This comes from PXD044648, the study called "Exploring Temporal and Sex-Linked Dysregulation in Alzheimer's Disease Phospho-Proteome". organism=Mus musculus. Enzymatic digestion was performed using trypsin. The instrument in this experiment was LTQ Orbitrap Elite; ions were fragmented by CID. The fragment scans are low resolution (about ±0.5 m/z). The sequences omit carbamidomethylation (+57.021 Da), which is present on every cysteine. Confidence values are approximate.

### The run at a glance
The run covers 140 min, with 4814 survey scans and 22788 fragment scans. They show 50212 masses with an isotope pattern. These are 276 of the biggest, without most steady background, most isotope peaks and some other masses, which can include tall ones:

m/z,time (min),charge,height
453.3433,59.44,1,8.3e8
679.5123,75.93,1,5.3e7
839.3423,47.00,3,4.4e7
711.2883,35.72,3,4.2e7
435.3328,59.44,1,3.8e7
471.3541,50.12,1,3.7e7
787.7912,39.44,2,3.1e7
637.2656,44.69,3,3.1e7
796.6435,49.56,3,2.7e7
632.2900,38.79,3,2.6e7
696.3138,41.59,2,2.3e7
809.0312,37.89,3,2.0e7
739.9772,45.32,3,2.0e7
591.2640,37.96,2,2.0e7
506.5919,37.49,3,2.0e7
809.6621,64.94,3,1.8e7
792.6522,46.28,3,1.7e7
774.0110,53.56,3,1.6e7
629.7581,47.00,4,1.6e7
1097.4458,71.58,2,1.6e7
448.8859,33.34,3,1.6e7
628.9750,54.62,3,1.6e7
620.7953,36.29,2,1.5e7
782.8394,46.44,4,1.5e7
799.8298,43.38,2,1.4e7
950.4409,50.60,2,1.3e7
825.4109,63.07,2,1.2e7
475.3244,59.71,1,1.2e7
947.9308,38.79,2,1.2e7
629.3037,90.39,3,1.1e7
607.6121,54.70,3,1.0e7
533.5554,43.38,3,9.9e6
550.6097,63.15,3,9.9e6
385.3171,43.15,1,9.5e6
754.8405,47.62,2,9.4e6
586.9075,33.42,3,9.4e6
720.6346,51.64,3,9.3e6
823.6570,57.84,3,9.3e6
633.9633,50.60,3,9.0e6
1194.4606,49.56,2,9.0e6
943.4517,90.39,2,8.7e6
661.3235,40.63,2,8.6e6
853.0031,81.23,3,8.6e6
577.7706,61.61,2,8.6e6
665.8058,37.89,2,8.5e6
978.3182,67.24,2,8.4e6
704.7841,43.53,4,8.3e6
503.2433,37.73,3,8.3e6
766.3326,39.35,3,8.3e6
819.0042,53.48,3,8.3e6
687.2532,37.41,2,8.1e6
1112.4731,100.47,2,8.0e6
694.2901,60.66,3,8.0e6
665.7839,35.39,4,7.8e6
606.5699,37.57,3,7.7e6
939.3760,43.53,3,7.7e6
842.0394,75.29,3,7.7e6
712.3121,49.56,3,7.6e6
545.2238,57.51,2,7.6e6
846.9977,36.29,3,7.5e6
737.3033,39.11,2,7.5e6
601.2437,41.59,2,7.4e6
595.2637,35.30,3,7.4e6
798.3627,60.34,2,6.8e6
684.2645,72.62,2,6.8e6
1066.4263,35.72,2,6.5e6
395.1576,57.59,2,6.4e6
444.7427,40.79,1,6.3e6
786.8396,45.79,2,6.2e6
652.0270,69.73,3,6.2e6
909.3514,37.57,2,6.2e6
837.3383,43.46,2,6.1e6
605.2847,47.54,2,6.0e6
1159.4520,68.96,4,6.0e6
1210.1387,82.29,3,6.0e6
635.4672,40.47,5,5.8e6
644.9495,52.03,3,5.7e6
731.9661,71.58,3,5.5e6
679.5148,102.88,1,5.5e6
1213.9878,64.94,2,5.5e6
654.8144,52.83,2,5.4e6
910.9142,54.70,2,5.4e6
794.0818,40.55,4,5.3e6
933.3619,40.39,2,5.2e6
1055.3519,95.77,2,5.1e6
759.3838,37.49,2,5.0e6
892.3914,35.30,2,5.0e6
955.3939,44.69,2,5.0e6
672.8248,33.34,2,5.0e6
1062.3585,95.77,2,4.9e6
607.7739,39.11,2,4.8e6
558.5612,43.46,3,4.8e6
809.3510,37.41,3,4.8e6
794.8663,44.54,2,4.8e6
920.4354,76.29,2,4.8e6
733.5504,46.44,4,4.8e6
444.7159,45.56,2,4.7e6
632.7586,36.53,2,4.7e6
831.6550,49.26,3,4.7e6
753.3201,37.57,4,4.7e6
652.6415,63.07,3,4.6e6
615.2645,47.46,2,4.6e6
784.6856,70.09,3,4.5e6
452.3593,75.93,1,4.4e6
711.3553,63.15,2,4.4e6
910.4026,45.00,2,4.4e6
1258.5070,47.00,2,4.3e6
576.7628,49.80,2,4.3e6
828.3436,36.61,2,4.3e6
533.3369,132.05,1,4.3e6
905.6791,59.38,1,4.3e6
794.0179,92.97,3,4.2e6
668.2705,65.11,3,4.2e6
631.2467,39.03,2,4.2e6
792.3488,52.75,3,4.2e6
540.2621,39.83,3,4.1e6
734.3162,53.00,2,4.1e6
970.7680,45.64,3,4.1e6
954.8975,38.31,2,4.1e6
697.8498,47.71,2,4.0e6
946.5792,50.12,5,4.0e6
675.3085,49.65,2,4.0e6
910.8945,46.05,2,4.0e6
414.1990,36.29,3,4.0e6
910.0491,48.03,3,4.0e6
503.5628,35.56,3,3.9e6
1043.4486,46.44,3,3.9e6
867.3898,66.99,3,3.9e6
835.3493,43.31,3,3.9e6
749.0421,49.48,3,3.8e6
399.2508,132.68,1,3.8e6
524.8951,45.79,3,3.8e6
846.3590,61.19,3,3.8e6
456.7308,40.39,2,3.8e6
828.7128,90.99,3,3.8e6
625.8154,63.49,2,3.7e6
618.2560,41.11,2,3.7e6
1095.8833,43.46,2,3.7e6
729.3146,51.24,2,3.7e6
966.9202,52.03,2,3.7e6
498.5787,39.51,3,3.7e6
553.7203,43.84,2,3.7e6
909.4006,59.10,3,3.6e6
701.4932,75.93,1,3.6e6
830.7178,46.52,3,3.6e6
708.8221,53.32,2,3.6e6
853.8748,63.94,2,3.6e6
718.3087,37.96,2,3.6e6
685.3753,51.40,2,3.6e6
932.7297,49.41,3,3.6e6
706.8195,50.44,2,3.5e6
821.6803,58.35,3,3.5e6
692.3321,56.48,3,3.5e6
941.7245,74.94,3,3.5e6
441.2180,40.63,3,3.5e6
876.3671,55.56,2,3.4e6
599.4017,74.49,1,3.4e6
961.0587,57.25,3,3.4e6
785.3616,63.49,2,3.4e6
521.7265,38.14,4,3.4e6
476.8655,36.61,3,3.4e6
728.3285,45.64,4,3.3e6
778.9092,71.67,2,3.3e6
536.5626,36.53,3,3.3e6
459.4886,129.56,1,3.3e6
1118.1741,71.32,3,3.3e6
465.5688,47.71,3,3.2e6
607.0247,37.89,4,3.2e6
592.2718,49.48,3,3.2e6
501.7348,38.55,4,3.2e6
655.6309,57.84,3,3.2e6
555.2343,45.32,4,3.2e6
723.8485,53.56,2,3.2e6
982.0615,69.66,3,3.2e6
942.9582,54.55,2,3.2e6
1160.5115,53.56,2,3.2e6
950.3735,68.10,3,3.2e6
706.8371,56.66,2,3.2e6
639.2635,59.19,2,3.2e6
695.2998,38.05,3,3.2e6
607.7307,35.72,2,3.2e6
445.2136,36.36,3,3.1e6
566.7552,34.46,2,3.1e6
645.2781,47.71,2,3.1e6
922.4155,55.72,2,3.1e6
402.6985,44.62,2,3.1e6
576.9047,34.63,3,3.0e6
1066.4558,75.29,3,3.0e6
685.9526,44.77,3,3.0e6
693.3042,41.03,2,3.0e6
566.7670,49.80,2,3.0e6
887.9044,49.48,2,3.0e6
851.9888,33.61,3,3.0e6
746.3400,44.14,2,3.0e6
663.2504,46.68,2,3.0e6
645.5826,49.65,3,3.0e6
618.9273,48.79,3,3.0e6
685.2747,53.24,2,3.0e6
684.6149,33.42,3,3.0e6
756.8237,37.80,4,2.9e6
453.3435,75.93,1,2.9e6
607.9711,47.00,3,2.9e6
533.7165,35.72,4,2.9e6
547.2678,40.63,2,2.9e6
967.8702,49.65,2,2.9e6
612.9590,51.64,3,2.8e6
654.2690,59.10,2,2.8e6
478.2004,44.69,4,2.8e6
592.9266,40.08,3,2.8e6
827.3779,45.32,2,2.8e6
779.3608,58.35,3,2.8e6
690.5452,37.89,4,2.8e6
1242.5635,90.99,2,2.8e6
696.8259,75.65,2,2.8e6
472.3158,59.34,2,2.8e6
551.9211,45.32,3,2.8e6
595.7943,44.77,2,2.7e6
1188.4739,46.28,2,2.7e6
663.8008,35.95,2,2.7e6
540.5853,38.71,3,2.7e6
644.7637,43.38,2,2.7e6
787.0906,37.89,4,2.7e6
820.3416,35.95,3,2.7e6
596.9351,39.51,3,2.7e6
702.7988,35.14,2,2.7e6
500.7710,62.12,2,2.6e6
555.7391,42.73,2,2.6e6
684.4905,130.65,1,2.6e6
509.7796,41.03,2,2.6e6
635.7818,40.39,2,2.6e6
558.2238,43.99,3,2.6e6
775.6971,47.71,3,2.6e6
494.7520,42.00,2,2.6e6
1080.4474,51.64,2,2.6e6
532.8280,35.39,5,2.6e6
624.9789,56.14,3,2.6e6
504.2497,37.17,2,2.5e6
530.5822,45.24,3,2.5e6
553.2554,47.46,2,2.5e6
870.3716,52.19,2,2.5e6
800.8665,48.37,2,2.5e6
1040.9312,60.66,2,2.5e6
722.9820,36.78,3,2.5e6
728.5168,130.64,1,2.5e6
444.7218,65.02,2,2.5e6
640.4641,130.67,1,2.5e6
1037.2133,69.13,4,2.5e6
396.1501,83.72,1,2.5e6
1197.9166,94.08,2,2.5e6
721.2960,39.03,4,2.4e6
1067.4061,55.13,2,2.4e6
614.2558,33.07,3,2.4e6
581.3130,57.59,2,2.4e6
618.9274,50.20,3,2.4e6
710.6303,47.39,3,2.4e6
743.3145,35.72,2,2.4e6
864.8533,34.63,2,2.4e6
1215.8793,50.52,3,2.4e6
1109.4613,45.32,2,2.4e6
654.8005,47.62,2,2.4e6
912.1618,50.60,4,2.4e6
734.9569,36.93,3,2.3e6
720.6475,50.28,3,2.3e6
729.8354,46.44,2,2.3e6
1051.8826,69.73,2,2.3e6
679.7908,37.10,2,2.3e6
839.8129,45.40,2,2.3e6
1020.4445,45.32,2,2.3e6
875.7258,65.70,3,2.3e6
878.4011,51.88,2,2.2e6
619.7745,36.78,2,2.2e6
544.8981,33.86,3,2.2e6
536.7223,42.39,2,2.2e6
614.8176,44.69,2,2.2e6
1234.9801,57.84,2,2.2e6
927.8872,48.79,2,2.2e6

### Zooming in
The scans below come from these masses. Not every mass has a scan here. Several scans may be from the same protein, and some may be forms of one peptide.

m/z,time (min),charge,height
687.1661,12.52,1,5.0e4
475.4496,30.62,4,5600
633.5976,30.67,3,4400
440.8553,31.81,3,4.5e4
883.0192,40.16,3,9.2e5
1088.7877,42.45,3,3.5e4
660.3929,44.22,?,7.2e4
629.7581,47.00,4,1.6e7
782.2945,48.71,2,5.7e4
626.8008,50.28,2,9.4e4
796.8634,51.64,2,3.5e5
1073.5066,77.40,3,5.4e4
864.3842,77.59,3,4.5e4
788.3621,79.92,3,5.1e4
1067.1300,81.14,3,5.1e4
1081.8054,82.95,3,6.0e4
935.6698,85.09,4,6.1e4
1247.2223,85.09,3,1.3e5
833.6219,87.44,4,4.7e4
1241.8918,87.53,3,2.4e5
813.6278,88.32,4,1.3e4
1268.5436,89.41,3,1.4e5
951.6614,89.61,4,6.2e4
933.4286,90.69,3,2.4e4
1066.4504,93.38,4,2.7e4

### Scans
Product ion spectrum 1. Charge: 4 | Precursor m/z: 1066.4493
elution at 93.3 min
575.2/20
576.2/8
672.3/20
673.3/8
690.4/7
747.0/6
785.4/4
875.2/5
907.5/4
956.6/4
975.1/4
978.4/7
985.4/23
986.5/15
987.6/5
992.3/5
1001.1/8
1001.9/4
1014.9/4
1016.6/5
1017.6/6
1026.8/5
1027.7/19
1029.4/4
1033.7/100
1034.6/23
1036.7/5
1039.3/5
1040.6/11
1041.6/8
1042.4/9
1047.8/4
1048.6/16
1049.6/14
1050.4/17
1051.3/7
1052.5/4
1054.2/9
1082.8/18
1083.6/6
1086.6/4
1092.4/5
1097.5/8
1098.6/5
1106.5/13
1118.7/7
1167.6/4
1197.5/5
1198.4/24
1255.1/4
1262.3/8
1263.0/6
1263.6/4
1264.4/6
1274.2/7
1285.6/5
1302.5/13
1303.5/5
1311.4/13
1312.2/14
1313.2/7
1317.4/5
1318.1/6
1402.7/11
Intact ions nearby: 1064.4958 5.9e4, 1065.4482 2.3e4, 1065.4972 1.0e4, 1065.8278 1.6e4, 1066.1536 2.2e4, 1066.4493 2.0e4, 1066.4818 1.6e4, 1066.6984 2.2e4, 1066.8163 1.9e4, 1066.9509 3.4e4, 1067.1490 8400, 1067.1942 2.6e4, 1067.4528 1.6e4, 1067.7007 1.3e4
Best hit: DCFPYNNY[Phospho]PDSDDDTEAPPPYSPIGDDVQLLPTPSDR, probability 25%; alternatively DCFPY[Phospho]NNYPDSDDDTEAPPPYSPIGDDVQLLPTPSDR, probability 15%; alternatively DCFPYNNYPDS[Phospho]DDDTEAPPPYSPIGDDVQLLPTPSDR, probability 10%
Fragment assignments, taking the likeliest candidate: y5 at 575.2, y5 iso1 at 576.2, y6 at 672.3, y6 iso1 at 673.3, y7 at 785.4, y18++ at 985.4, y9 at 1026.8, y19++ at 1033.7, b17++ at 1050.4, y20++ at 1082.8, b22-H2O++ at 1312.2

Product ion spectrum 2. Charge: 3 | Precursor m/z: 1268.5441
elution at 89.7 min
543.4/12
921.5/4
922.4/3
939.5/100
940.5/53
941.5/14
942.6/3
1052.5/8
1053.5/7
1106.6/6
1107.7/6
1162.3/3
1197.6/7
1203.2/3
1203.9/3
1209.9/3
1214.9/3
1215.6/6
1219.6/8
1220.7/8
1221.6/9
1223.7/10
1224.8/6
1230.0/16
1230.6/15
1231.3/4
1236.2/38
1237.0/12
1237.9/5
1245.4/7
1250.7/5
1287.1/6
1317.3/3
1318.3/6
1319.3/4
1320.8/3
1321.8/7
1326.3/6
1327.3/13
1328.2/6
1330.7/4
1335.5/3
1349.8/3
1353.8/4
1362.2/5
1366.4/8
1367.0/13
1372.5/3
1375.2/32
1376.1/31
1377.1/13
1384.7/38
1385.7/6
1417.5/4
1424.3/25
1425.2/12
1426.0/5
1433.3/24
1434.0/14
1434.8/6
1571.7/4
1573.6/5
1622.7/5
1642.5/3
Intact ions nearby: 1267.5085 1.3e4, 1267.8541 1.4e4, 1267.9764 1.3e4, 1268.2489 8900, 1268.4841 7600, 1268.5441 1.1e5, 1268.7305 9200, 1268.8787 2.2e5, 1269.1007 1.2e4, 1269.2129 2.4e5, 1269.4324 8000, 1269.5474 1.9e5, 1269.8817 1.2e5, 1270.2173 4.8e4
Best hit: GHDLSPLASDILTNTS[Phospho]GS[Phospho]MDEGDDYLPPTTPAVEK, probability 35%; alternatively GHDLSPLASDILTNT[Phospho]SGS[Phospho]MDEGDDYLPPTTPAVEK, probability 20%; alternatively GHDLSPLASDILTNT[Phospho]S[Phospho]GSMDEGDDYLPPTTPAVEK, probability 15%
Fragment assignments, taking the likeliest candidate: y5 at 543.4, y9-H2O at 921.5, y9 at 939.5, y9 iso1 at 940.5, y10 at 1052.5, b11 at 1106.6, y11-H2O at 1197.6, y11 at 1215.6, b12 at 1219.6, b12 iso1 at 1220.7, precursor-H3PO4+++ at 1236.2, b13 at 1320.8, b25-H3PO4++ at 1327.3, y12 at 1330.7, y24++ at 1349.8, b26-H2O++ at 1424.3, b26++ at 1433.3, b14 at 1434.8, y31-H3PO4++ at 1642.5

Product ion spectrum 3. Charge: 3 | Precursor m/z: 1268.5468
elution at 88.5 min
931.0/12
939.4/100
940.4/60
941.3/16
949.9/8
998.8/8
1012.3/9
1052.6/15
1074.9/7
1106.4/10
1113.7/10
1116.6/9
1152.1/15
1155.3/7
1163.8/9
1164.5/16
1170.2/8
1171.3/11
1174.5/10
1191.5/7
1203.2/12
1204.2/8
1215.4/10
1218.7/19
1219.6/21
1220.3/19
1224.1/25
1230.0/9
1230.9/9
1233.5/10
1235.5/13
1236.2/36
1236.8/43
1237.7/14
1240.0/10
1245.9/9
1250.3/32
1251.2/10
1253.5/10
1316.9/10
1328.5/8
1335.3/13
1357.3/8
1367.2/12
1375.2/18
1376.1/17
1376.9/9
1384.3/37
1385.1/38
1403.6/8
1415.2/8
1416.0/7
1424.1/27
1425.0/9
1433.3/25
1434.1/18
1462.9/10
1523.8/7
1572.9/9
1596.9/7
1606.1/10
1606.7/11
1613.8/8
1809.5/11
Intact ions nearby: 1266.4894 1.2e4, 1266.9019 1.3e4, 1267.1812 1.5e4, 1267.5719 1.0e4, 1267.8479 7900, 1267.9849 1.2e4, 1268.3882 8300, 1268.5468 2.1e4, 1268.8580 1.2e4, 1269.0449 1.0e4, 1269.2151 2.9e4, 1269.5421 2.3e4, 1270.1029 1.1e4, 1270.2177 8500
Best hit: GHDLS[Phospho]PLASDILTNTSGS[Phospho]MDEGDDYLPPTTPAVEK, probability 10%; alternatively GHDLS[Phospho]PLASDILTNTS[Phospho]GSMDEGDDYLPPTTPAVEK, probability 10%; alternatively GHDLSPLASDILTNTS[Phospho]GS[Phospho]MDEGDDYLPPTTPAVEK, probability 5%; alternatively GHDLS[Phospho]PLAS[Phospho]DILTNTSGSMDEGDDYLPPTTPAVEK, probability 5%
Fragment assignments, taking the likeliest candidate: y9 or y17++ at 939.4, y10 at 1052.6, precursor-H3PO4+++ at 1236.2, y23++ at 1253.5, b26-H3PO4++ at 1384.3, y26++ or b26-H2O++ at 1424.1, b26++ at 1433.3, y15-H2O at 1613.8

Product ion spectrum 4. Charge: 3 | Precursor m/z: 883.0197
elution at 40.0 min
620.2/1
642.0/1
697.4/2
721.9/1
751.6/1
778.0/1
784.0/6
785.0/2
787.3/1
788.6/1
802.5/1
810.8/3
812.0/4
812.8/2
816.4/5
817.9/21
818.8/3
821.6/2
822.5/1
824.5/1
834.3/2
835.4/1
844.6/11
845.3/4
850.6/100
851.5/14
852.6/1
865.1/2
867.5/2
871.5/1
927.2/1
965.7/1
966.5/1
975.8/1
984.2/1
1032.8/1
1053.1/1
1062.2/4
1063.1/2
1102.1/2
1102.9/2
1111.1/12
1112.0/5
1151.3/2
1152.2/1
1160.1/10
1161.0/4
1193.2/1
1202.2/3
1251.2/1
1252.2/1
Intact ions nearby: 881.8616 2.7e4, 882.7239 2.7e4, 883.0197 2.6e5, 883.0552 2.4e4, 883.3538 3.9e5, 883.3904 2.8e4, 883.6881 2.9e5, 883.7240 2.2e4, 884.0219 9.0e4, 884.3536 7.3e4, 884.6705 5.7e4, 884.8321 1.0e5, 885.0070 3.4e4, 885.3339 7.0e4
Best hit: AEKPSALNS[Phospho]EEETHEQS[Phospho]TEQDK, probability 60%; alternatively AEKPSALNSEEET[Phospho]HEQS[Phospho]TEQDK, probability 10%; alternatively AEKPSALNS[Phospho]EEETHEQST[Phospho]EQDK, probability 10%; alternatively AEKPS[Phospho]ALNSEEETHEQS[Phospho]TEQDK, probability 5%
Fragment assignments, taking the likeliest candidate: y20+++ at 816.4, b15-H3PO4++ at 817.9, precursor-H3PO4+++ at 850.6, y19-H3PO4++ at 1111.1, y19++ at 1160.1, b21-H3PO4++ at 1202.2

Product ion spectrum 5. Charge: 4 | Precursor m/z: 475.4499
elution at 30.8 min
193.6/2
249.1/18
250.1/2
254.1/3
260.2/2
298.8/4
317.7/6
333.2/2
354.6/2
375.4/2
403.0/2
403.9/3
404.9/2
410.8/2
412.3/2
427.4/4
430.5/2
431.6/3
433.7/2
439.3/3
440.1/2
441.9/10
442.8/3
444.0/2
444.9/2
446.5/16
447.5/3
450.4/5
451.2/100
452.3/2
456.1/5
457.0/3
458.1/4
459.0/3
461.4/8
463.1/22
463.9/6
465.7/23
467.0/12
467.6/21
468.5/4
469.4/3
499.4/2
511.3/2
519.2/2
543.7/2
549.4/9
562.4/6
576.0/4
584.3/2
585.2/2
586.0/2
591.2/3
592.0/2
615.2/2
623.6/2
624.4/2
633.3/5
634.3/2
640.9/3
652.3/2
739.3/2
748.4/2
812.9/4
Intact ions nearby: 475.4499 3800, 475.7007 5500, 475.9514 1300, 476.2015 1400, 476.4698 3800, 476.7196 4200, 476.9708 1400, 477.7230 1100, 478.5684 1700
Best hit: RPARDS[Phospho]EEEDDDEKK, probability 99%
Fragment assignments: b2 at 254.1, b6-H3PO4++ at 333.2, b7++ at 446.5, precursor-H3PO4++++ at 451.2, b4-H2O at 463.1, b4-H2O iso1 at 463.9, y11-H2O+++ at 467.6, y13+++ at 549.4, b10-H3PO4++ at 584.3, b10++ at 633.3, b13++ at 812.9

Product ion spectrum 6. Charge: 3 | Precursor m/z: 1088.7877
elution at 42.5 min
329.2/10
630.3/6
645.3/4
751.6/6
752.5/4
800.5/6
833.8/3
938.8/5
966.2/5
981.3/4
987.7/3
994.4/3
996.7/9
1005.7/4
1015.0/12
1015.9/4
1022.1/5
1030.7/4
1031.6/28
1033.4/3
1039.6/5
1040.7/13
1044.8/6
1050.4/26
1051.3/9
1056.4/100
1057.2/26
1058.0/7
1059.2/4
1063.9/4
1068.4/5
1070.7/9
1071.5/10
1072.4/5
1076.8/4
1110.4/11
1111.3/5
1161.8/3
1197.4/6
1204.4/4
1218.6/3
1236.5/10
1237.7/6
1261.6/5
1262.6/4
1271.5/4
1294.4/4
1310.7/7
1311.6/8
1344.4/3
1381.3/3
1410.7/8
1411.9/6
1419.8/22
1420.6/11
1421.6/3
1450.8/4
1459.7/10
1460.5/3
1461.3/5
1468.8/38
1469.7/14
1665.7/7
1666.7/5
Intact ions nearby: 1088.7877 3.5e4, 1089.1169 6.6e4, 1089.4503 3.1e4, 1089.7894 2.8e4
Best hit: LSLQHTQQNADGQEDGESERNS[Phospho]DGSGDPGR, probability 60%; alternatively LSLQHTQQNADGQEDGES[Phospho]ERNSDGSGDPGR, probability 30%
Fragment assignments, taking the likeliest candidate: y3 at 329.2, y7 at 645.3, y15++ at 800.5, y19++ at 1015.0, b9-NH3 at 1033.4, b9 at 1050.4, b9 iso1 at 1051.3, precursor-H3PO4+++ at 1056.4, y11 at 1197.4, b11-H2O at 1218.6, b11 at 1236.5, b11 iso1 at 1237.7, b23-H3PO4++ at 1261.6, y25-H3PO4++ at 1294.4, b23++ at 1310.7, b27-H3PO4++ at 1419.8, b27-H2O++ at 1459.7, b27++ at 1468.8, b15 at 1665.7, b15 iso1 at 1666.7

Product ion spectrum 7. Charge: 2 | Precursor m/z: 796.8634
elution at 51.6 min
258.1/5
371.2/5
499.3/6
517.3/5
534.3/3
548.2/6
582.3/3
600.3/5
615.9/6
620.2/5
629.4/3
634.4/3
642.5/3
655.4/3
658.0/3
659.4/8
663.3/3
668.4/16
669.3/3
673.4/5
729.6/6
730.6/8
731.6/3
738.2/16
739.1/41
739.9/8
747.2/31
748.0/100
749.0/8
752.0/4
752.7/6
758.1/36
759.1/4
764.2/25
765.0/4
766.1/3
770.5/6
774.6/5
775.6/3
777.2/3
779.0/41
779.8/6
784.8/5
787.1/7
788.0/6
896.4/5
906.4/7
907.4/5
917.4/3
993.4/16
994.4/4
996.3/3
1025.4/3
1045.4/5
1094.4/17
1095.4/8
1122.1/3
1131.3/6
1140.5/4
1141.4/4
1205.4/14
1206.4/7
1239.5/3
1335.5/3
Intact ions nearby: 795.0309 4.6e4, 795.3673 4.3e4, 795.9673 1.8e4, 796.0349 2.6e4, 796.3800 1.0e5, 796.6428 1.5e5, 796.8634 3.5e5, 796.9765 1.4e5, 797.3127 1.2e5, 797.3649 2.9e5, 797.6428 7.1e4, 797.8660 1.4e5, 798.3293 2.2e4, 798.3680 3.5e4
Best hit: TGVIQTSTEQSFS[Phospho]K, probability 50%; alternatively TGVIQTSTEQS[Phospho]FSK, probability 45%
Fragment assignments, taking the likeliest candidate: b3 at 258.1, b4 at 371.2, b5 at 499.3, y4 at 548.2, b6-H2O at 582.3, b6 at 600.3, a7 or y11-H2O++ at 659.4, y11++ at 668.4, precursor-H3PO4++ at 748.0, b8-H2O at 770.5, y7 at 906.4, b9 at 917.4, y8 at 993.4, y8 iso1 at 994.4, y9-H3PO4 at 996.3, b10 at 1045.4, y9 at 1094.4, y9 iso1 at 1095.4, y10-NH3 at 1205.4, y10-NH3 iso1 at 1206.4, y11 at 1335.5

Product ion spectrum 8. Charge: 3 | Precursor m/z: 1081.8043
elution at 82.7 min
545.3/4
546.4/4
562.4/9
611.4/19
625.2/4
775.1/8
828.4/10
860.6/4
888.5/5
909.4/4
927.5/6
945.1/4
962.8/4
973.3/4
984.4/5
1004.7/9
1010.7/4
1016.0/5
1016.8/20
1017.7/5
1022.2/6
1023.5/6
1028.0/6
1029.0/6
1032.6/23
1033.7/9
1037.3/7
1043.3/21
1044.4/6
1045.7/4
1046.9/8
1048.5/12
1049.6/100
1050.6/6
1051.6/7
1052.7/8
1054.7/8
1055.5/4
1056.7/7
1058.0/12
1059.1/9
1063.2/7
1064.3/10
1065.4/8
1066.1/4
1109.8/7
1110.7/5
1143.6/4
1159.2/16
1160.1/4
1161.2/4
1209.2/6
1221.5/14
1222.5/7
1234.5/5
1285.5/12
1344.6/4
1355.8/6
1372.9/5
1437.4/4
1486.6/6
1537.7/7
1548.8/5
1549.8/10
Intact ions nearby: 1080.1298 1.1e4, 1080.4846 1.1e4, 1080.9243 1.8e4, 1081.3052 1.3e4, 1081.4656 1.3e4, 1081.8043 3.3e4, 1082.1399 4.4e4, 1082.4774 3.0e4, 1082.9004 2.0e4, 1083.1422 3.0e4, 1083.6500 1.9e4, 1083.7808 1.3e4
Best hit: ATTPQLTDVSEDLDQQS[Phospho]LPS[Phospho]EPEEALNR, probability 75%; alternatively ATTPQLTDVS[Phospho]EDLDQQSLPS[Phospho]EPEEALNR, probability 15%
Fragment assignments, taking the likeliest candidate: y10-H3PO4++ at 562.4, y10++ at 611.4, y7 or b8 at 828.4, b9-H2O at 909.4, b9 at 927.5, precursor-H3PO4+++ at 1049.6, b11 at 1143.6, y19++ at 1159.2, y10 at 1221.5, y10 iso1 at 1222.5, b14 at 1486.6, y27-H3PO4++ at 1537.7

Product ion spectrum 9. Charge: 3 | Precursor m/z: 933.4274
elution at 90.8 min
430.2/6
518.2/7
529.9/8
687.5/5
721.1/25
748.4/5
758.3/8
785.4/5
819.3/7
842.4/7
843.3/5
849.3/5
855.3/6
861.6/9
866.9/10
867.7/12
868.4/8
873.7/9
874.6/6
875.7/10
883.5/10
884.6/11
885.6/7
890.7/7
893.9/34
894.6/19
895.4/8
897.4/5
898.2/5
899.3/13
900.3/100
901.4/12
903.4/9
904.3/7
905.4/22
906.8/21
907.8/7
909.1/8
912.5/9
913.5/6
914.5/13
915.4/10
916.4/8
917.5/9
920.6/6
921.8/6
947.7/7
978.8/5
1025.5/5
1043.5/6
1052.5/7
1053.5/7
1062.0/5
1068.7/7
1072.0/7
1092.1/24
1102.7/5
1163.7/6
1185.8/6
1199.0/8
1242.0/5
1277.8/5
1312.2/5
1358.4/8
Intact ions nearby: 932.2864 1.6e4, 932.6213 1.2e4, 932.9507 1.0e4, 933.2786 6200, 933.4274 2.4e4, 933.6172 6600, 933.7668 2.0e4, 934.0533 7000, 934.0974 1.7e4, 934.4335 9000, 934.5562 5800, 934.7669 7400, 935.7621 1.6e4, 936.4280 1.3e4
Best hit: S[Phospho]TFSLPEEEEEPEPLVFAEQPSVK, probability 45%; alternatively STFS[Phospho]LPEEEEEPEPLVFAEQPSVK, probability 30%; alternatively ST[Phospho]FSLPEEEEEPEPLVFAEQPSVK, probability 15%
Fragment assignments, taking the likeliest candidate: y4 at 430.2, b5-H3PO4 at 518.2, y6 at 687.5, y13++ at 721.1, y7 at 758.3, y14++ at 785.4, b7 at 842.4, precursor-H3PO4+++ at 900.3, y8 at 905.4, y16++ at 914.5, y18++ at 1043.5, b19-H3PO4++ at 1072.0, y19++ at 1092.1, b11 at 1358.4

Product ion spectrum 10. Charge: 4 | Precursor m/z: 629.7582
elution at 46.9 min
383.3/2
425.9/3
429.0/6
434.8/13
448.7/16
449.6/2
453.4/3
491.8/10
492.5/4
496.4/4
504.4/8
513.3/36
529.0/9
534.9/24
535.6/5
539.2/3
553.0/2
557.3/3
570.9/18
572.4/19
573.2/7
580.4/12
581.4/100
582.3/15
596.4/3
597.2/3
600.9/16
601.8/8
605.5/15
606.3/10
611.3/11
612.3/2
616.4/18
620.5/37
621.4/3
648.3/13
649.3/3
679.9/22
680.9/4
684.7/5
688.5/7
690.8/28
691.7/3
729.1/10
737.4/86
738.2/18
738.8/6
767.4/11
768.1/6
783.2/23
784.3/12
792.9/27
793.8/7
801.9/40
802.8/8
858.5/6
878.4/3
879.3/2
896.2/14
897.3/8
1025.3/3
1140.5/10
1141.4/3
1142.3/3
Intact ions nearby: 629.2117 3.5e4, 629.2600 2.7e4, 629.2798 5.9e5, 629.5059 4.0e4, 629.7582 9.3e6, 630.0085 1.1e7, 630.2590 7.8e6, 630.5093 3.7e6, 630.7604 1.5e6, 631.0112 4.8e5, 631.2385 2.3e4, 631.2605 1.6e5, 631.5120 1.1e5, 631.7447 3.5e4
Best hit: unassigned

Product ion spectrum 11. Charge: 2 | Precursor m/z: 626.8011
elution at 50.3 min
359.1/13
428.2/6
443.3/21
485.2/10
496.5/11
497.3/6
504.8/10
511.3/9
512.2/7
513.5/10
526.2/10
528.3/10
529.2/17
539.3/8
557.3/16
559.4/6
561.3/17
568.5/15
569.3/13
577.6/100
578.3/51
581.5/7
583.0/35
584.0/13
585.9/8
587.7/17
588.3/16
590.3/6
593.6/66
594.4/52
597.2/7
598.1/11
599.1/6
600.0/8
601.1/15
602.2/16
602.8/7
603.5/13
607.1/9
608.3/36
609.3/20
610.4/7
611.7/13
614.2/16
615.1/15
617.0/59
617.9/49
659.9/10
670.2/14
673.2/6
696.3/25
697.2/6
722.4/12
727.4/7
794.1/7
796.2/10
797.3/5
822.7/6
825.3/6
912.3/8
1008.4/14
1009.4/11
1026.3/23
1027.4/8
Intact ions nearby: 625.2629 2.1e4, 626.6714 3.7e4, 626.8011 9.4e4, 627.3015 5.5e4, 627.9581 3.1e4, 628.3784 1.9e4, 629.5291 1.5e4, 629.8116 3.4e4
Best hit: LINSELGS[Phospho]PSR, probability 95%
Fragment assignments: y3 at 359.1, y5-H3PO4 at 485.2, y4 at 526.2, b5-H2O at 539.3, b5 at 557.3, precursor-H3PO4++ at 577.6, y5 at 583.0, y5 iso1 at 584.0, y6-H3PO4 at 598.1, y6-H3PO4 iso1 at 599.1, b6 at 670.2, y6 at 696.3, y6 iso1 at 697.2, b8-H3PO4 at 796.2, b8-H3PO4 iso1 at 797.3, y7 at 825.3, y8 at 912.3, y9-H2O at 1008.4, y9-H2O iso1 at 1009.4, y9 at 1026.3, y9 iso1 at 1027.4

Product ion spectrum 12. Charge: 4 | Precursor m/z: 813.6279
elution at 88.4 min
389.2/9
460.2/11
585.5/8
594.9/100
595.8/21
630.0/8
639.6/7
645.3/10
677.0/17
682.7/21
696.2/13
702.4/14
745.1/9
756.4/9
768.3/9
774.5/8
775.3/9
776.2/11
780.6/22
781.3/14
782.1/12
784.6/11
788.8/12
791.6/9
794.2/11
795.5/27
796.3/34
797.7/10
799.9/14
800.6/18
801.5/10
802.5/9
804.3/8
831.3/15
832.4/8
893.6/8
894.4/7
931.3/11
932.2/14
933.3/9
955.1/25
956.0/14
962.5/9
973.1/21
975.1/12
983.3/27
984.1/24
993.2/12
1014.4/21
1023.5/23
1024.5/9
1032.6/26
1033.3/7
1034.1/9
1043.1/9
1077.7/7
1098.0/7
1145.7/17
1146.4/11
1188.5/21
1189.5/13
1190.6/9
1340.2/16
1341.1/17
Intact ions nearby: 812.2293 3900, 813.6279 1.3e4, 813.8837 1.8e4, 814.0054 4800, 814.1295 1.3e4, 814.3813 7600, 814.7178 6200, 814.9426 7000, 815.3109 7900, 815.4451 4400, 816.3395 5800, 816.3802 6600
Best hit: KLES[Phospho]PPPSTNPFLEDETTPEMEELALEK, probability 65%; alternatively KLESPPPS[Phospho]TNPFLEDETTPEMEELALEK, probability 15%; alternatively KLESPPPST[Phospho]NPFLEDETTPEMEELALEK, probability 5%
Fragment assignments, taking the likeliest candidate: y3 at 389.2, y4 at 460.2, y10++ at 594.9, b12-H3PO4++ at 639.6, b13-H3PO4++ or y12++ at 696.2, y6 at 702.4, y7 at 831.3, y7 iso1 at 832.4, b16++ at 931.3, y8 at 962.5, b17-H2O++ at 973.1, b18++ at 1032.6, b10-H3PO4 at 1033.3, b20++ at 1145.7, y10 at 1188.5, y10 iso1 at 1189.5, b23++ at 1340.2

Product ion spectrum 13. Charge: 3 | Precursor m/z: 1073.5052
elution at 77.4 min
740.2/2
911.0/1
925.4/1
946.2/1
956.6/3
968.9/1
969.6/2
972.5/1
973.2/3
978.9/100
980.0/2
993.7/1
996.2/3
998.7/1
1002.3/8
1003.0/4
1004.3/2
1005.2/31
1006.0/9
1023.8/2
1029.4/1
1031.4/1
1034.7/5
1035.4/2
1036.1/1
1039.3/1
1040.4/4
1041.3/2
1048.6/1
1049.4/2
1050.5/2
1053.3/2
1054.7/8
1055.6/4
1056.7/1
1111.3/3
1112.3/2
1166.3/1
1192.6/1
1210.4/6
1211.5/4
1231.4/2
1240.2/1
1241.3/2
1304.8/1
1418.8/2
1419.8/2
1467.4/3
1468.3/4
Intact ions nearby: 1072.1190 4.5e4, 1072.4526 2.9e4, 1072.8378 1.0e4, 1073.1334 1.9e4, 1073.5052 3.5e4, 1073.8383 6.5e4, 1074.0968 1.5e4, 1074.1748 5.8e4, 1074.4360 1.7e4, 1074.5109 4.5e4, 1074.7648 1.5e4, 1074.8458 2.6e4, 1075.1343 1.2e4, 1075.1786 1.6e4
Best hit: DVAPPMEEEIVPGNDTTS[Phospho]PKETETTLPIK, probability 65%; alternatively DVAPPMEEEIVPGNDTT[Phospho]SPKETETTLPIK, probability 5%; alternatively DVAPPMEEEIVPGNDT[Phospho]TSPKETETTLPIK, probability 5%
Fragment assignments, taking the likeliest candidate: y27-H3PO4+++ at 969.6, y26+++ at 978.9, y27+++ at 1002.3, y18++ at 1005.2, y19++ at 1054.7, b11 at 1210.4, b11 iso1 at 1211.5, y26++ at 1467.4

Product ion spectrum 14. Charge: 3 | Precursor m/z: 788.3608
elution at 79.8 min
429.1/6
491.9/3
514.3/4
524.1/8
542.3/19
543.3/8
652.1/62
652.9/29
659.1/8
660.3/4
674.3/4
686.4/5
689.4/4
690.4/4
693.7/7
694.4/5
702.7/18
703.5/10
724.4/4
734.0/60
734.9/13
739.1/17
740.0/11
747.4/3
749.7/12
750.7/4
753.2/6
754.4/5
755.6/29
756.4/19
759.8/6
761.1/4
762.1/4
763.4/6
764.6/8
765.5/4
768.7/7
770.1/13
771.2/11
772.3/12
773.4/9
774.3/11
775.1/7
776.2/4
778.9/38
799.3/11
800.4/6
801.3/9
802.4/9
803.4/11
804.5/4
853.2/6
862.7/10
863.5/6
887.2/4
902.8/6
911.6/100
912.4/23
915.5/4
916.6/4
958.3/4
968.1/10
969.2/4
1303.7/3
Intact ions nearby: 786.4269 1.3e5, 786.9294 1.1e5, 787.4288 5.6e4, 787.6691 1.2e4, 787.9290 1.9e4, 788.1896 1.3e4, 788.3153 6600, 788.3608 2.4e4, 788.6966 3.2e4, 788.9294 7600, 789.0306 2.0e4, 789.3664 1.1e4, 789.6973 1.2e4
Best hit: LSVEIPCPPPVSEADLS[Phospho]TDEK, probability 75%; alternatively LSVEIPCPPPVSEADLST[Phospho]DEK, probability 25%
Fragment assignments, taking the likeliest candidate: b4 at 429.1, b5 at 542.3, b5 iso1 at 543.3, y5 at 659.1, y5 iso1 at 660.3, y6-H3PO4 at 674.3, y14-H3PO4++ or y13++ at 734.0, b14++ at 739.1, precursor-H3PO4+++ at 755.6, y6 at 772.3, y14-NH3++ or y14-H2O++ at 774.3, b7 at 799.3, b7 iso1 at 800.4, y15++ or y16-H3PO4++ at 862.7, y7 at 887.2, y16++ at 911.6, y8 at 958.3, y17++ at 968.1

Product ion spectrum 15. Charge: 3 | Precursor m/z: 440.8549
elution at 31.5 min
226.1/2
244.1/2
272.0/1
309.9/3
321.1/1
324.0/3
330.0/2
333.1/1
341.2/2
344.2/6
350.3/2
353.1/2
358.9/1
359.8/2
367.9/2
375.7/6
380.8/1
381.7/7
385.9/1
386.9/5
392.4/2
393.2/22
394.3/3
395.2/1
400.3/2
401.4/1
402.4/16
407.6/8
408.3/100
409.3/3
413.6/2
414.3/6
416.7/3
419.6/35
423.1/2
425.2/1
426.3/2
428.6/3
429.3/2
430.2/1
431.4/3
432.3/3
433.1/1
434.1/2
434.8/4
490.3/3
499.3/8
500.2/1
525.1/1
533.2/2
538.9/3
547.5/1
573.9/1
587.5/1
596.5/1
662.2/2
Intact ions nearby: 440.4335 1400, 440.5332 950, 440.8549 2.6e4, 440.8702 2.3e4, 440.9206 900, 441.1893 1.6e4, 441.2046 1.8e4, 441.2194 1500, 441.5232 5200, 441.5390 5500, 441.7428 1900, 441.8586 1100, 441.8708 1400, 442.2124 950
Best hit: RS[Phospho]PTHEM[Oxidation]NPR, probability 85%; alternatively RSPT[Phospho]HEM[Oxidation]NPR, probability 10%
Fragment assignments, taking the likeliest candidate: b2 at 324.0, a3 at 393.2, y6++ at 400.3, precursor-H3PO4+++ at 408.3, b7-H3PO4++ at 419.6, y8++ at 499.3, y5 at 662.2

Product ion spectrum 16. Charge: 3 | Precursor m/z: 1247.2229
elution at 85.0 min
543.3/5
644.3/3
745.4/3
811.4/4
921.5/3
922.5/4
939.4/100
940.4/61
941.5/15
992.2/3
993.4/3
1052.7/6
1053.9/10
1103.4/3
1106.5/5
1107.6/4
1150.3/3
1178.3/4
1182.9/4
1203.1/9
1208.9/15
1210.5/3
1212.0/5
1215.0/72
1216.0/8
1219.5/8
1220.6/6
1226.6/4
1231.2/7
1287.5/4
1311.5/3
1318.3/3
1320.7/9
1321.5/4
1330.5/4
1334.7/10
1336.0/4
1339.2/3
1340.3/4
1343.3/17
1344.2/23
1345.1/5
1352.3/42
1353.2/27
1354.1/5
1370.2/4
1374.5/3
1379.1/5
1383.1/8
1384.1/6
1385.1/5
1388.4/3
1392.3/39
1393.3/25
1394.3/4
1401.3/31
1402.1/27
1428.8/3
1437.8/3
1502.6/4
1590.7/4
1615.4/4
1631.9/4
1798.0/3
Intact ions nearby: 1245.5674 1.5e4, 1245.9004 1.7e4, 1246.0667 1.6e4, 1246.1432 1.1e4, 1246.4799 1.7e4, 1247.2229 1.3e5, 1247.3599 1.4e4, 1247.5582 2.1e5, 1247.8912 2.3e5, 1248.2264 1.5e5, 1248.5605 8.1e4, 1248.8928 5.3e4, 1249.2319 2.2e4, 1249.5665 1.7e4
Best hit: GHDLSPLASDILTNTS[Phospho]GSM[Oxidation]DEGDDYLPPTTPAVEK, probability 45%; alternatively GHDLSPLASDILTNTSGS[Phospho]M[Oxidation]DEGDDYLPPTTPAVEK, probability 35%; alternatively GHDLSPLASDILTNT[Phospho]SGSM[Oxidation]DEGDDYLPPTTPAVEK, probability 5%
Fragment assignments, taking the likeliest candidate: y5 at 543.3, y6 at 644.3, y7 at 745.4, y9-H2O at 921.5, y9-NH3 at 922.5, y9 at 939.4, y9 iso1 at 940.4, b10 at 993.4, y10 at 1052.7, y20-H3PO4++ at 1053.9, b11 at 1106.5, b11 iso1 at 1107.6, y22++ at 1210.5, y23-H3PO4++ at 1212.0, precursor-H3PO4+++ at 1215.0, b12 at 1219.5, b12 iso1 at 1220.6, b13 at 1320.7, b13 iso1 at 1321.5, b25++ at 1344.2, b26-H3PO4++ at 1352.3, b26-H2O++ at 1392.3, b26++ at 1401.3, y14 at 1502.6, y15 at 1631.9

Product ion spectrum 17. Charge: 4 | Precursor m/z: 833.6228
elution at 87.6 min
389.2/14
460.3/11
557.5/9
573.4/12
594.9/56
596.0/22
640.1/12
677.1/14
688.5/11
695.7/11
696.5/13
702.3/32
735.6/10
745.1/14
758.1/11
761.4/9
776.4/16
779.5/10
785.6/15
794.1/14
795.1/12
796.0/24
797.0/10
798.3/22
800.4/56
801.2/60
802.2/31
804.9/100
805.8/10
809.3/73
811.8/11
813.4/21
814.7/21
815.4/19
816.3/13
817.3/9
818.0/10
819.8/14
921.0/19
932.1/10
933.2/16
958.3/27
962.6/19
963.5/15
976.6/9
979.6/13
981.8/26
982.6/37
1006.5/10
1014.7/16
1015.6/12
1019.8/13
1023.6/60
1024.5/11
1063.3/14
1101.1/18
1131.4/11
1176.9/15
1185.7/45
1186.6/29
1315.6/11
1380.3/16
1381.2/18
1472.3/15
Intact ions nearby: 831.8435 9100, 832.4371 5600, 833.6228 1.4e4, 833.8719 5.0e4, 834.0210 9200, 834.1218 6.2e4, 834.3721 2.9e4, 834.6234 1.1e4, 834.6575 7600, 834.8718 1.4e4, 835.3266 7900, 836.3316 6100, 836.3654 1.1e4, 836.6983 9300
Best hit: KLES[Phospho]PPPSTNPFLEDETT[Phospho]PEMEELALEK, probability 65%; alternatively KLESPPPS[Phospho]TNPFLEDETT[Phospho]PEMEELALEK, probability 15%; alternatively KLESPPPST[Phospho]NPFLEDETT[Phospho]PEMEELALEK, probability 10%
Fragment assignments, taking the likeliest candidate: y3 at 389.2, y4 at 460.3, y5 at 573.4, y10++ at 594.9, b12++ at 688.5, y6 at 702.3, b13++ at 745.1, y13++ or b14-H2O++ at 800.4, precursor-H3PO4++++ at 809.3, y7-H2O at 813.4, b15-H3PO4++ at 818.0, b17-H3PO4++ at 933.2, y8 at 962.6, y8 iso1 at 963.5, b17++ at 981.8, b18-H3PO4++ at 1023.6, y18++ at 1101.1, b10 at 1131.4, b20++ at 1185.7, b22++ at 1315.6, b23++ at 1380.3, b25++ or y25-H2O++ at 1472.3

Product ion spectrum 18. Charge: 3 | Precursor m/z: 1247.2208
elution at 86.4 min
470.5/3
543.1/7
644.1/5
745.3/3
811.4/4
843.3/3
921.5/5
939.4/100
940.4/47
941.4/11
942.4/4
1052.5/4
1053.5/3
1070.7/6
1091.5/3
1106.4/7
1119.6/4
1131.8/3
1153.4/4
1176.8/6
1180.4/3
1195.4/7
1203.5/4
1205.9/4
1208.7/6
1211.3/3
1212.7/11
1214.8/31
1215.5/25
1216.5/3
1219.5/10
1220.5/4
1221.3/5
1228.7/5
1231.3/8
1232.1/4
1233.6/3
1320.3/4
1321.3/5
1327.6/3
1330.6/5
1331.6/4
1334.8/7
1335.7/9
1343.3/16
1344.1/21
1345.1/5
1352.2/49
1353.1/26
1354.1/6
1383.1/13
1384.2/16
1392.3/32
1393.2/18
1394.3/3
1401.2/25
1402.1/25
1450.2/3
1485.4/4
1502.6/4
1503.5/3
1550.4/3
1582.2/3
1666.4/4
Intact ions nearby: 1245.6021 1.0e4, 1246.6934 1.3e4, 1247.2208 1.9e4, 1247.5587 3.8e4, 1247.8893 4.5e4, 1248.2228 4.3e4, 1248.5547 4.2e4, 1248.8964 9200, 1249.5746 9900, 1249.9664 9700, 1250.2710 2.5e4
Best hit: GHDLSPLASDILTNTS[Phospho]GSM[Oxidation]DEGDDYLPPTTPAVEK, probability 35%; alternatively GHDLSPLASDILTNTSGS[Phospho]M[Oxidation]DEGDDYLPPTTPAVEK, probability 30%; alternatively GHDLSPLASDILTNT[Phospho]SGSM[Oxidation]DEGDDYLPPTTPAVEK, probability 15%
Fragment assignments, taking the likeliest candidate: y5 at 543.1, y6 at 644.1, y7 at 745.3, y9 at 939.4, y9 iso1 at 940.4, y10 at 1052.5, y10 iso1 at 1053.5, b21-H3PO4++ at 1070.7, b11 at 1106.4, b21++ at 1119.6, y21++ at 1153.4, precursor-H3PO4+++ at 1214.8, y11 at 1215.5, y11 iso1 at 1216.5, b12 at 1219.5, b12 iso1 at 1220.5, y12 at 1330.6, y12 iso1 at 1331.6, b25-H2O++ at 1335.7, b26-H3PO4++ at 1352.2, y26-H3PO4++ at 1383.1, b26++ at 1401.2, y14 at 1502.6, y14 iso1 at 1503.5

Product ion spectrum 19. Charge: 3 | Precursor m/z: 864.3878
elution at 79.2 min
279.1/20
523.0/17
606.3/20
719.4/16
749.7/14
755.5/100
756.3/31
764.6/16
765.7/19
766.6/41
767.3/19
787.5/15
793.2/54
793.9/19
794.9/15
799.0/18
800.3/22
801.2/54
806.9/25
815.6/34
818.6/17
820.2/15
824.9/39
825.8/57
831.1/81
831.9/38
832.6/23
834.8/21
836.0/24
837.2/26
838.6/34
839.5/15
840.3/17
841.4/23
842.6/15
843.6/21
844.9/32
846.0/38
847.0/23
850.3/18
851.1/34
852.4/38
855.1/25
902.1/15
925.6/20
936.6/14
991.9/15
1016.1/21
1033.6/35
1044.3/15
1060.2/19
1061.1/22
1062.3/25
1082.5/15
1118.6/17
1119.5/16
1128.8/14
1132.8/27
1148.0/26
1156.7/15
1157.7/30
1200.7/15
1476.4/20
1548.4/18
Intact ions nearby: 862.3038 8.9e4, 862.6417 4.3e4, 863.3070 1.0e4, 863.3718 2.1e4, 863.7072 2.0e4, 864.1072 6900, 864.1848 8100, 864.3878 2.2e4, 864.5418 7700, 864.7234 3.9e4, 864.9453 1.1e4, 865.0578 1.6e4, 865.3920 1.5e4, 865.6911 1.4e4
Best hit: GDVMS[Phospho]TACGTPGYVAPEVLAQKPY, probability 45%; alternatively GDVMST[Phospho]ACGTPGYVAPEVLAQKPY, probability 15%
Fragment assignments, taking the likeliest candidate: y2 at 279.1, y9++ at 523.0, y5 at 606.3, y6 at 719.4, y14++ at 766.6, y7 at 818.6, b17-H3PO4++ at 838.6, b8 at 902.1, y17++ at 925.6, b21-H3PO4++ or y9 at 1044.3, b10 at 1060.2, b22-H2O++ at 1148.0, b23-H3PO4++ at 1156.7, b14 at 1476.4

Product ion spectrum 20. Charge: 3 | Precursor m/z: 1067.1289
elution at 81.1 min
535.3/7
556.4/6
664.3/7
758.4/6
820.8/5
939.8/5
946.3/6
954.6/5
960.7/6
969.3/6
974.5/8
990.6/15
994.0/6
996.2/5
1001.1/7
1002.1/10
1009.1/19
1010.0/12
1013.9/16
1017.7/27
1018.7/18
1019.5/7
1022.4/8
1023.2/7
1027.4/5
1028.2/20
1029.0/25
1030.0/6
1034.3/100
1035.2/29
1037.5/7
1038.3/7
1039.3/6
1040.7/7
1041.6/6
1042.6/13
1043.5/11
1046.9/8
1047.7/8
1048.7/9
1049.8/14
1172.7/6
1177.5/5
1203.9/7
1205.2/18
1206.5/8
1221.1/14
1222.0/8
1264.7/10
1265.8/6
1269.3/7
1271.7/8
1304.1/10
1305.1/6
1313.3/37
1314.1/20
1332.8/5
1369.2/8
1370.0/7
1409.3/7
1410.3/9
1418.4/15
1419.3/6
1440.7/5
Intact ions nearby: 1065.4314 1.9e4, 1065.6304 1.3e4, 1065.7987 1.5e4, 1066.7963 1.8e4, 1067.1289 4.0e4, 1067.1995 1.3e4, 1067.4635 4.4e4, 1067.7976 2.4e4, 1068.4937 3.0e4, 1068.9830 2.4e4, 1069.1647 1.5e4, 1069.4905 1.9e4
Best hit: YTVPLPSPVQDSENLS[Phospho]GESGSFYEGTDDK with an M+1 precursor, probability 55%; alternatively YTVPLPSPVQDS[Phospho]ENLSGESGSFYEGTDDK with an M+1 precursor, probability 10%; alternatively YTVPLPSPVQDSENLSGES[Phospho]GSFYEGTDDK with an M+1 precursor, probability 10%; alternatively YTVPLPSPVQDSENLSGESGS[Phospho]FYEGTDDK with an M+1 precursor, probability 10%
Fragment assignments, taking the likeliest candidate: y5 at 535.3, b5-H2O at 556.4, y6 at 664.3, b7 at 758.4, b9 at 954.6, y8 at 974.5, precursor-H3PO4+++ at 1034.3, y22++ at 1221.1, y23++ at 1264.7, y24-H2O++ at 1304.1, y24++ at 1313.3, b24++ at 1332.8, y26-H3PO4++ at 1369.2, y26++ at 1418.4

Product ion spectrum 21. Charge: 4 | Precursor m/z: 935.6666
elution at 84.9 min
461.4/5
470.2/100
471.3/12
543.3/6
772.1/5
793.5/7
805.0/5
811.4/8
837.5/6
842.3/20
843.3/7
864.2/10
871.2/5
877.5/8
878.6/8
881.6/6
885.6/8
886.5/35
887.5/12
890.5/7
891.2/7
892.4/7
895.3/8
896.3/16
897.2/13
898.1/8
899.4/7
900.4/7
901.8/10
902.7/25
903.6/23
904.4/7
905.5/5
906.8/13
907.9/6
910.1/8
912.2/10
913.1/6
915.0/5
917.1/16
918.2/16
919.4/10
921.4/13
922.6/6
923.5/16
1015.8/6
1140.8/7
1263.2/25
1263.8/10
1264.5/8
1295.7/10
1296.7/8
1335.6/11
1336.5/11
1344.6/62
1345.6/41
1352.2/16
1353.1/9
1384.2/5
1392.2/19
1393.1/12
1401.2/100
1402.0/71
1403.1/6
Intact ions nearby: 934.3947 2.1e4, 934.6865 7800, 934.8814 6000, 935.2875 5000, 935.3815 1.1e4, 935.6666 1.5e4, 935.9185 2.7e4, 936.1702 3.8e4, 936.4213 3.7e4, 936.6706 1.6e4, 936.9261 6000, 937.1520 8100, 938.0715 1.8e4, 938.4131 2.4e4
Best hit: GHDLS[Phospho]PLASDILTNTSGSM[Oxidation]DEGDDYLPPTTPAVEK, probability 35%; alternatively GHDLSPLASDILTNTS[Phospho]GSM[Oxidation]DEGDDYLPPTTPAVEK, probability 5%; alternatively GHDLSPLASDILTNTSGS[Phospho]M[Oxidation]DEGDDYLPPTTPAVEK, probability 5%
Fragment assignments, taking the likeliest candidate: y9++ at 470.2, y5 at 543.3, y8 at 842.3, y8 iso1 at 843.3, b18-H2O++ at 915.0, b24++ at 1263.2, b25-H3PO4++ at 1295.7, b25-H2O++ at 1335.6, b25++ at 1344.6, b26-H3PO4++ at 1352.2, b26++ at 1401.2

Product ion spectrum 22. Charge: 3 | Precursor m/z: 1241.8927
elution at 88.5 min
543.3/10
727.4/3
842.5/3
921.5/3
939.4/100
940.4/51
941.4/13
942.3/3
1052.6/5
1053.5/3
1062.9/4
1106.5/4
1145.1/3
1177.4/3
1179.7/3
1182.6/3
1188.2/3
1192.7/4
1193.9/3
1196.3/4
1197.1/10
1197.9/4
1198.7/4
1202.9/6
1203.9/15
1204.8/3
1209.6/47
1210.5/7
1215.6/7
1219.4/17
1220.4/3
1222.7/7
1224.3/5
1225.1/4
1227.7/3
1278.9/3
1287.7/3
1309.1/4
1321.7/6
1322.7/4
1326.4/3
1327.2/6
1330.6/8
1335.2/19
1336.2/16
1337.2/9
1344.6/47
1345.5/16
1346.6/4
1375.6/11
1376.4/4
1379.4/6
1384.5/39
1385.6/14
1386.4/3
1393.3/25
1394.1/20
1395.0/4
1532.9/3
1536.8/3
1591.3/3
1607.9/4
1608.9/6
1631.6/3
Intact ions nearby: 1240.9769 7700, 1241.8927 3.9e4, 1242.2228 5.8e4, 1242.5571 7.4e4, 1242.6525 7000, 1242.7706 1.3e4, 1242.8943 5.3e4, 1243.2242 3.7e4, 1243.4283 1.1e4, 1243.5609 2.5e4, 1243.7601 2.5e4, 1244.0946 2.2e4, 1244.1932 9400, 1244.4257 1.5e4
Best hit: GHDLSPLASDILTNTS[Phospho]GSMDEGDDYLPPTTPAVEK, probability 30%; alternatively GHDLSPLASDILTNTSGS[Phospho]MDEGDDYLPPTTPAVEK, probability 30%; alternatively GHDLSPLASDILTNT[Phospho]SGSMDEGDDYLPPTTPAVEK, probability 15%; alternatively GHDLSPLASDILT[Phospho]NTSGSMDEGDDYLPPTTPAVEK, probability 10%
Fragment assignments, taking the likeliest candidate: y5 at 543.3, y7-H2O at 727.4, y8 at 842.5, y9-H2O at 921.5, y9 at 939.4, y9 iso1 at 940.4, y10 at 1052.6, y10 iso1 at 1053.5, b21-H3PO4++ at 1062.9, b11 at 1106.5, b23++ at 1197.1, y23-H3PO4++ at 1203.9, precursor-H3PO4+++ at 1209.6, y11 at 1215.6, b12 at 1219.4, b12 iso1 at 1220.4, b25-H3PO4++ at 1287.7, y12 at 1330.6, b26-H2O++ or b26-NH3++ at 1384.5, b26++ at 1393.3, y15 at 1631.6

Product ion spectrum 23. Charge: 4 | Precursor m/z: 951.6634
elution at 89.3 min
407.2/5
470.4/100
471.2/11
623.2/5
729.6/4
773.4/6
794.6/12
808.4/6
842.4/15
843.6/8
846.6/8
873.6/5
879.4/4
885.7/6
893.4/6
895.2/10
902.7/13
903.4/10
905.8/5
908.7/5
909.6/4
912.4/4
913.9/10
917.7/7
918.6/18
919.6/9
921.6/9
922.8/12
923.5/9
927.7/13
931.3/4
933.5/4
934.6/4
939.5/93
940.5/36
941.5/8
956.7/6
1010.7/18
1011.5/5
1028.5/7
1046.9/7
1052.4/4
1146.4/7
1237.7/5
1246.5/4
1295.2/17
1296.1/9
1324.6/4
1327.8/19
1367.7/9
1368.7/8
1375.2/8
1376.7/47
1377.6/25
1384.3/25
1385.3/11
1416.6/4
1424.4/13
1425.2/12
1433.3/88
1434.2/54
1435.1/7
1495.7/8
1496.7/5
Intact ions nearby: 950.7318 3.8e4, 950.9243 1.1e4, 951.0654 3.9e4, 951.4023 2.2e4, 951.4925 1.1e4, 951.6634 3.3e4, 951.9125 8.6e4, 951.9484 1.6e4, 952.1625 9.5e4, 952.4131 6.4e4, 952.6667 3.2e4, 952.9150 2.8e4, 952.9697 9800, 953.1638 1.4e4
Best hit: GHDLS[Phospho]PLASDILTNTS[Phospho]GSMDEGDDYLPPTTPAVEK, probability 30%; alternatively GHDLS[Phospho]PLAS[Phospho]DILTNTSGSMDEGDDYLPPTTPAVEK, probability 15%; alternatively GHDLS[Phospho]PLASDILTNTSGS[Phospho]MDEGDDYLPPTTPAVEK, probability 15%; alternatively GHDLSPLAS[Phospho]DILTNTS[Phospho]GSMDEGDDYLPPTTPAVEK, probability 5%
Fragment assignments, taking the likeliest candidate: y9++ at 470.4, b8-H3PO4 at 773.4, b15++ at 808.4, y8 at 842.4, y9-H2O at 921.6, precursor-H3PO4++++ at 927.7, y9 or y17++ at 939.5, y19++ at 1011.5, y10 at 1052.4, b23++ at 1237.7, b24-H3PO4++ at 1246.5, b24++ at 1295.2, b25-H3PO4++ at 1327.8, b25-H2O++ at 1367.7, b25++ at 1376.7, b26-H3PO4++ at 1384.3, b14-H3PO4 at 1416.6, b26++ at 1433.3

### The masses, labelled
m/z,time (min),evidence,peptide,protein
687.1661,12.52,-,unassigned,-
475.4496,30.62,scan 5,RPARDS[Phospho]EEEDDDEKK,Tmem132d
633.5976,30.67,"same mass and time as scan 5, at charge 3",RPARDS[Phospho]EEEDDDEKK,Tmem132d
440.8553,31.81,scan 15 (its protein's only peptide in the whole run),RS[Phospho]PTHEM[Oxidation]NPR (site uncertain),Opalin (rests on one peptide)
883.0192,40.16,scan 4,AEKPSALNS[Phospho]EEETHEQS[Phospho]TEQDK (site uncertain),Sparcl1
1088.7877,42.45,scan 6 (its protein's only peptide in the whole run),LSLQHTQQNADGQEDGESERNS[Phospho]DGSGDPGR (site uncertain),Nos1ap (rests on one peptide)
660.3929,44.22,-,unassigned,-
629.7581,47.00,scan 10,unassigned,-
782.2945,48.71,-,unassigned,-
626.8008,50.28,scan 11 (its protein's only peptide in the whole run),LINSELGS[Phospho]PSR,Hgsnat (rests on one peptide)
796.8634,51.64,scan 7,TGVIQTSTEQSFS[Phospho]K (site uncertain),Map2
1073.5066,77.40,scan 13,DVAPPMEEEIVPGNDTTS[Phospho]PKETETTLPIK (uncertain),"Map4, if the peptide is right"
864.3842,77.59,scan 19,GDVMS[Phospho]TACGTPGYVAPEVLAQKPY (only a guess),"Camk1d, if the peptide is right"
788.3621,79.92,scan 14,LSVEIPCPPPVSEADLS[Phospho]TDEK (site uncertain),Map2
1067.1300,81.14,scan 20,YTVPLPSPVQDSENLS[Phospho]GESGSFYEGTDDK with an M+1 precursor (site uncertain),Map2
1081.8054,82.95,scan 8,ATTPQLTDVSEDLDQQS[Phospho]LPS[Phospho]EPEEALNR (site uncertain),Retreg2
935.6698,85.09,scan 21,GHDLS[Phospho]PLASDILTNTSGSM[Oxidation]DEGDDYLPPTTPAVEK (only a guess),"Map2, if the peptide is right"
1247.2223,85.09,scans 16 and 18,GHDLSPLASDILTNTS[Phospho]GSM[Oxidation]DEGDDYLPPTTPAVEK (site uncertain),Map2
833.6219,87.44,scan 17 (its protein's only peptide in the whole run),KLES[Phospho]PPPSTNPFLEDETT[Phospho]PEMEELALEK (site uncertain),Vps53 (rests on one peptide)
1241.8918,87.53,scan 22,GHDLSPLASDILTNTS[Phospho]GSMDEGDDYLPPTTPAVEK (site uncertain),Map2
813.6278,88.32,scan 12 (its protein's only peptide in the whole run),KLES[Phospho]PPPSTNPFLEDETTPEMEELALEK (site uncertain),Vps53 (rests on one peptide)
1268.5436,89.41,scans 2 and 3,GHDLSPLASDILTNTS[Phospho]GS[Phospho]MDEGDDYLPPTTPAVEK (only a guess),"Map2, if the peptide is right"
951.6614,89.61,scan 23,GHDLS[Phospho]PLASDILTNTS[Phospho]GSMDEGDDYLPPTTPAVEK (only a guess),"Map2, if the peptide is right"
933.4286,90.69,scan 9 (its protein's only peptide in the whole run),S[Phospho]TFSLPEEEEEPEPLVFAEQPSVK (site uncertain),Traf7 (rests on one peptide)
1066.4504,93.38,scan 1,DCFPYNNY[Phospho]PDSDDDTEAPPPYSPIGDDVQLLPTPSDR (only a guess),"Arhgap5, if the peptide is right"

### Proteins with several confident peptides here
- Scans 7, 14, 16, 20 and 22: 4 peptides of Microtubule-associated protein 2 (Map2, P20357). These scans cover residues 466-479, 722-756, 877-905 and 1175-1195 of its 1828 residues. Scans 2, 3, 18, 21 and 23 may belong here too.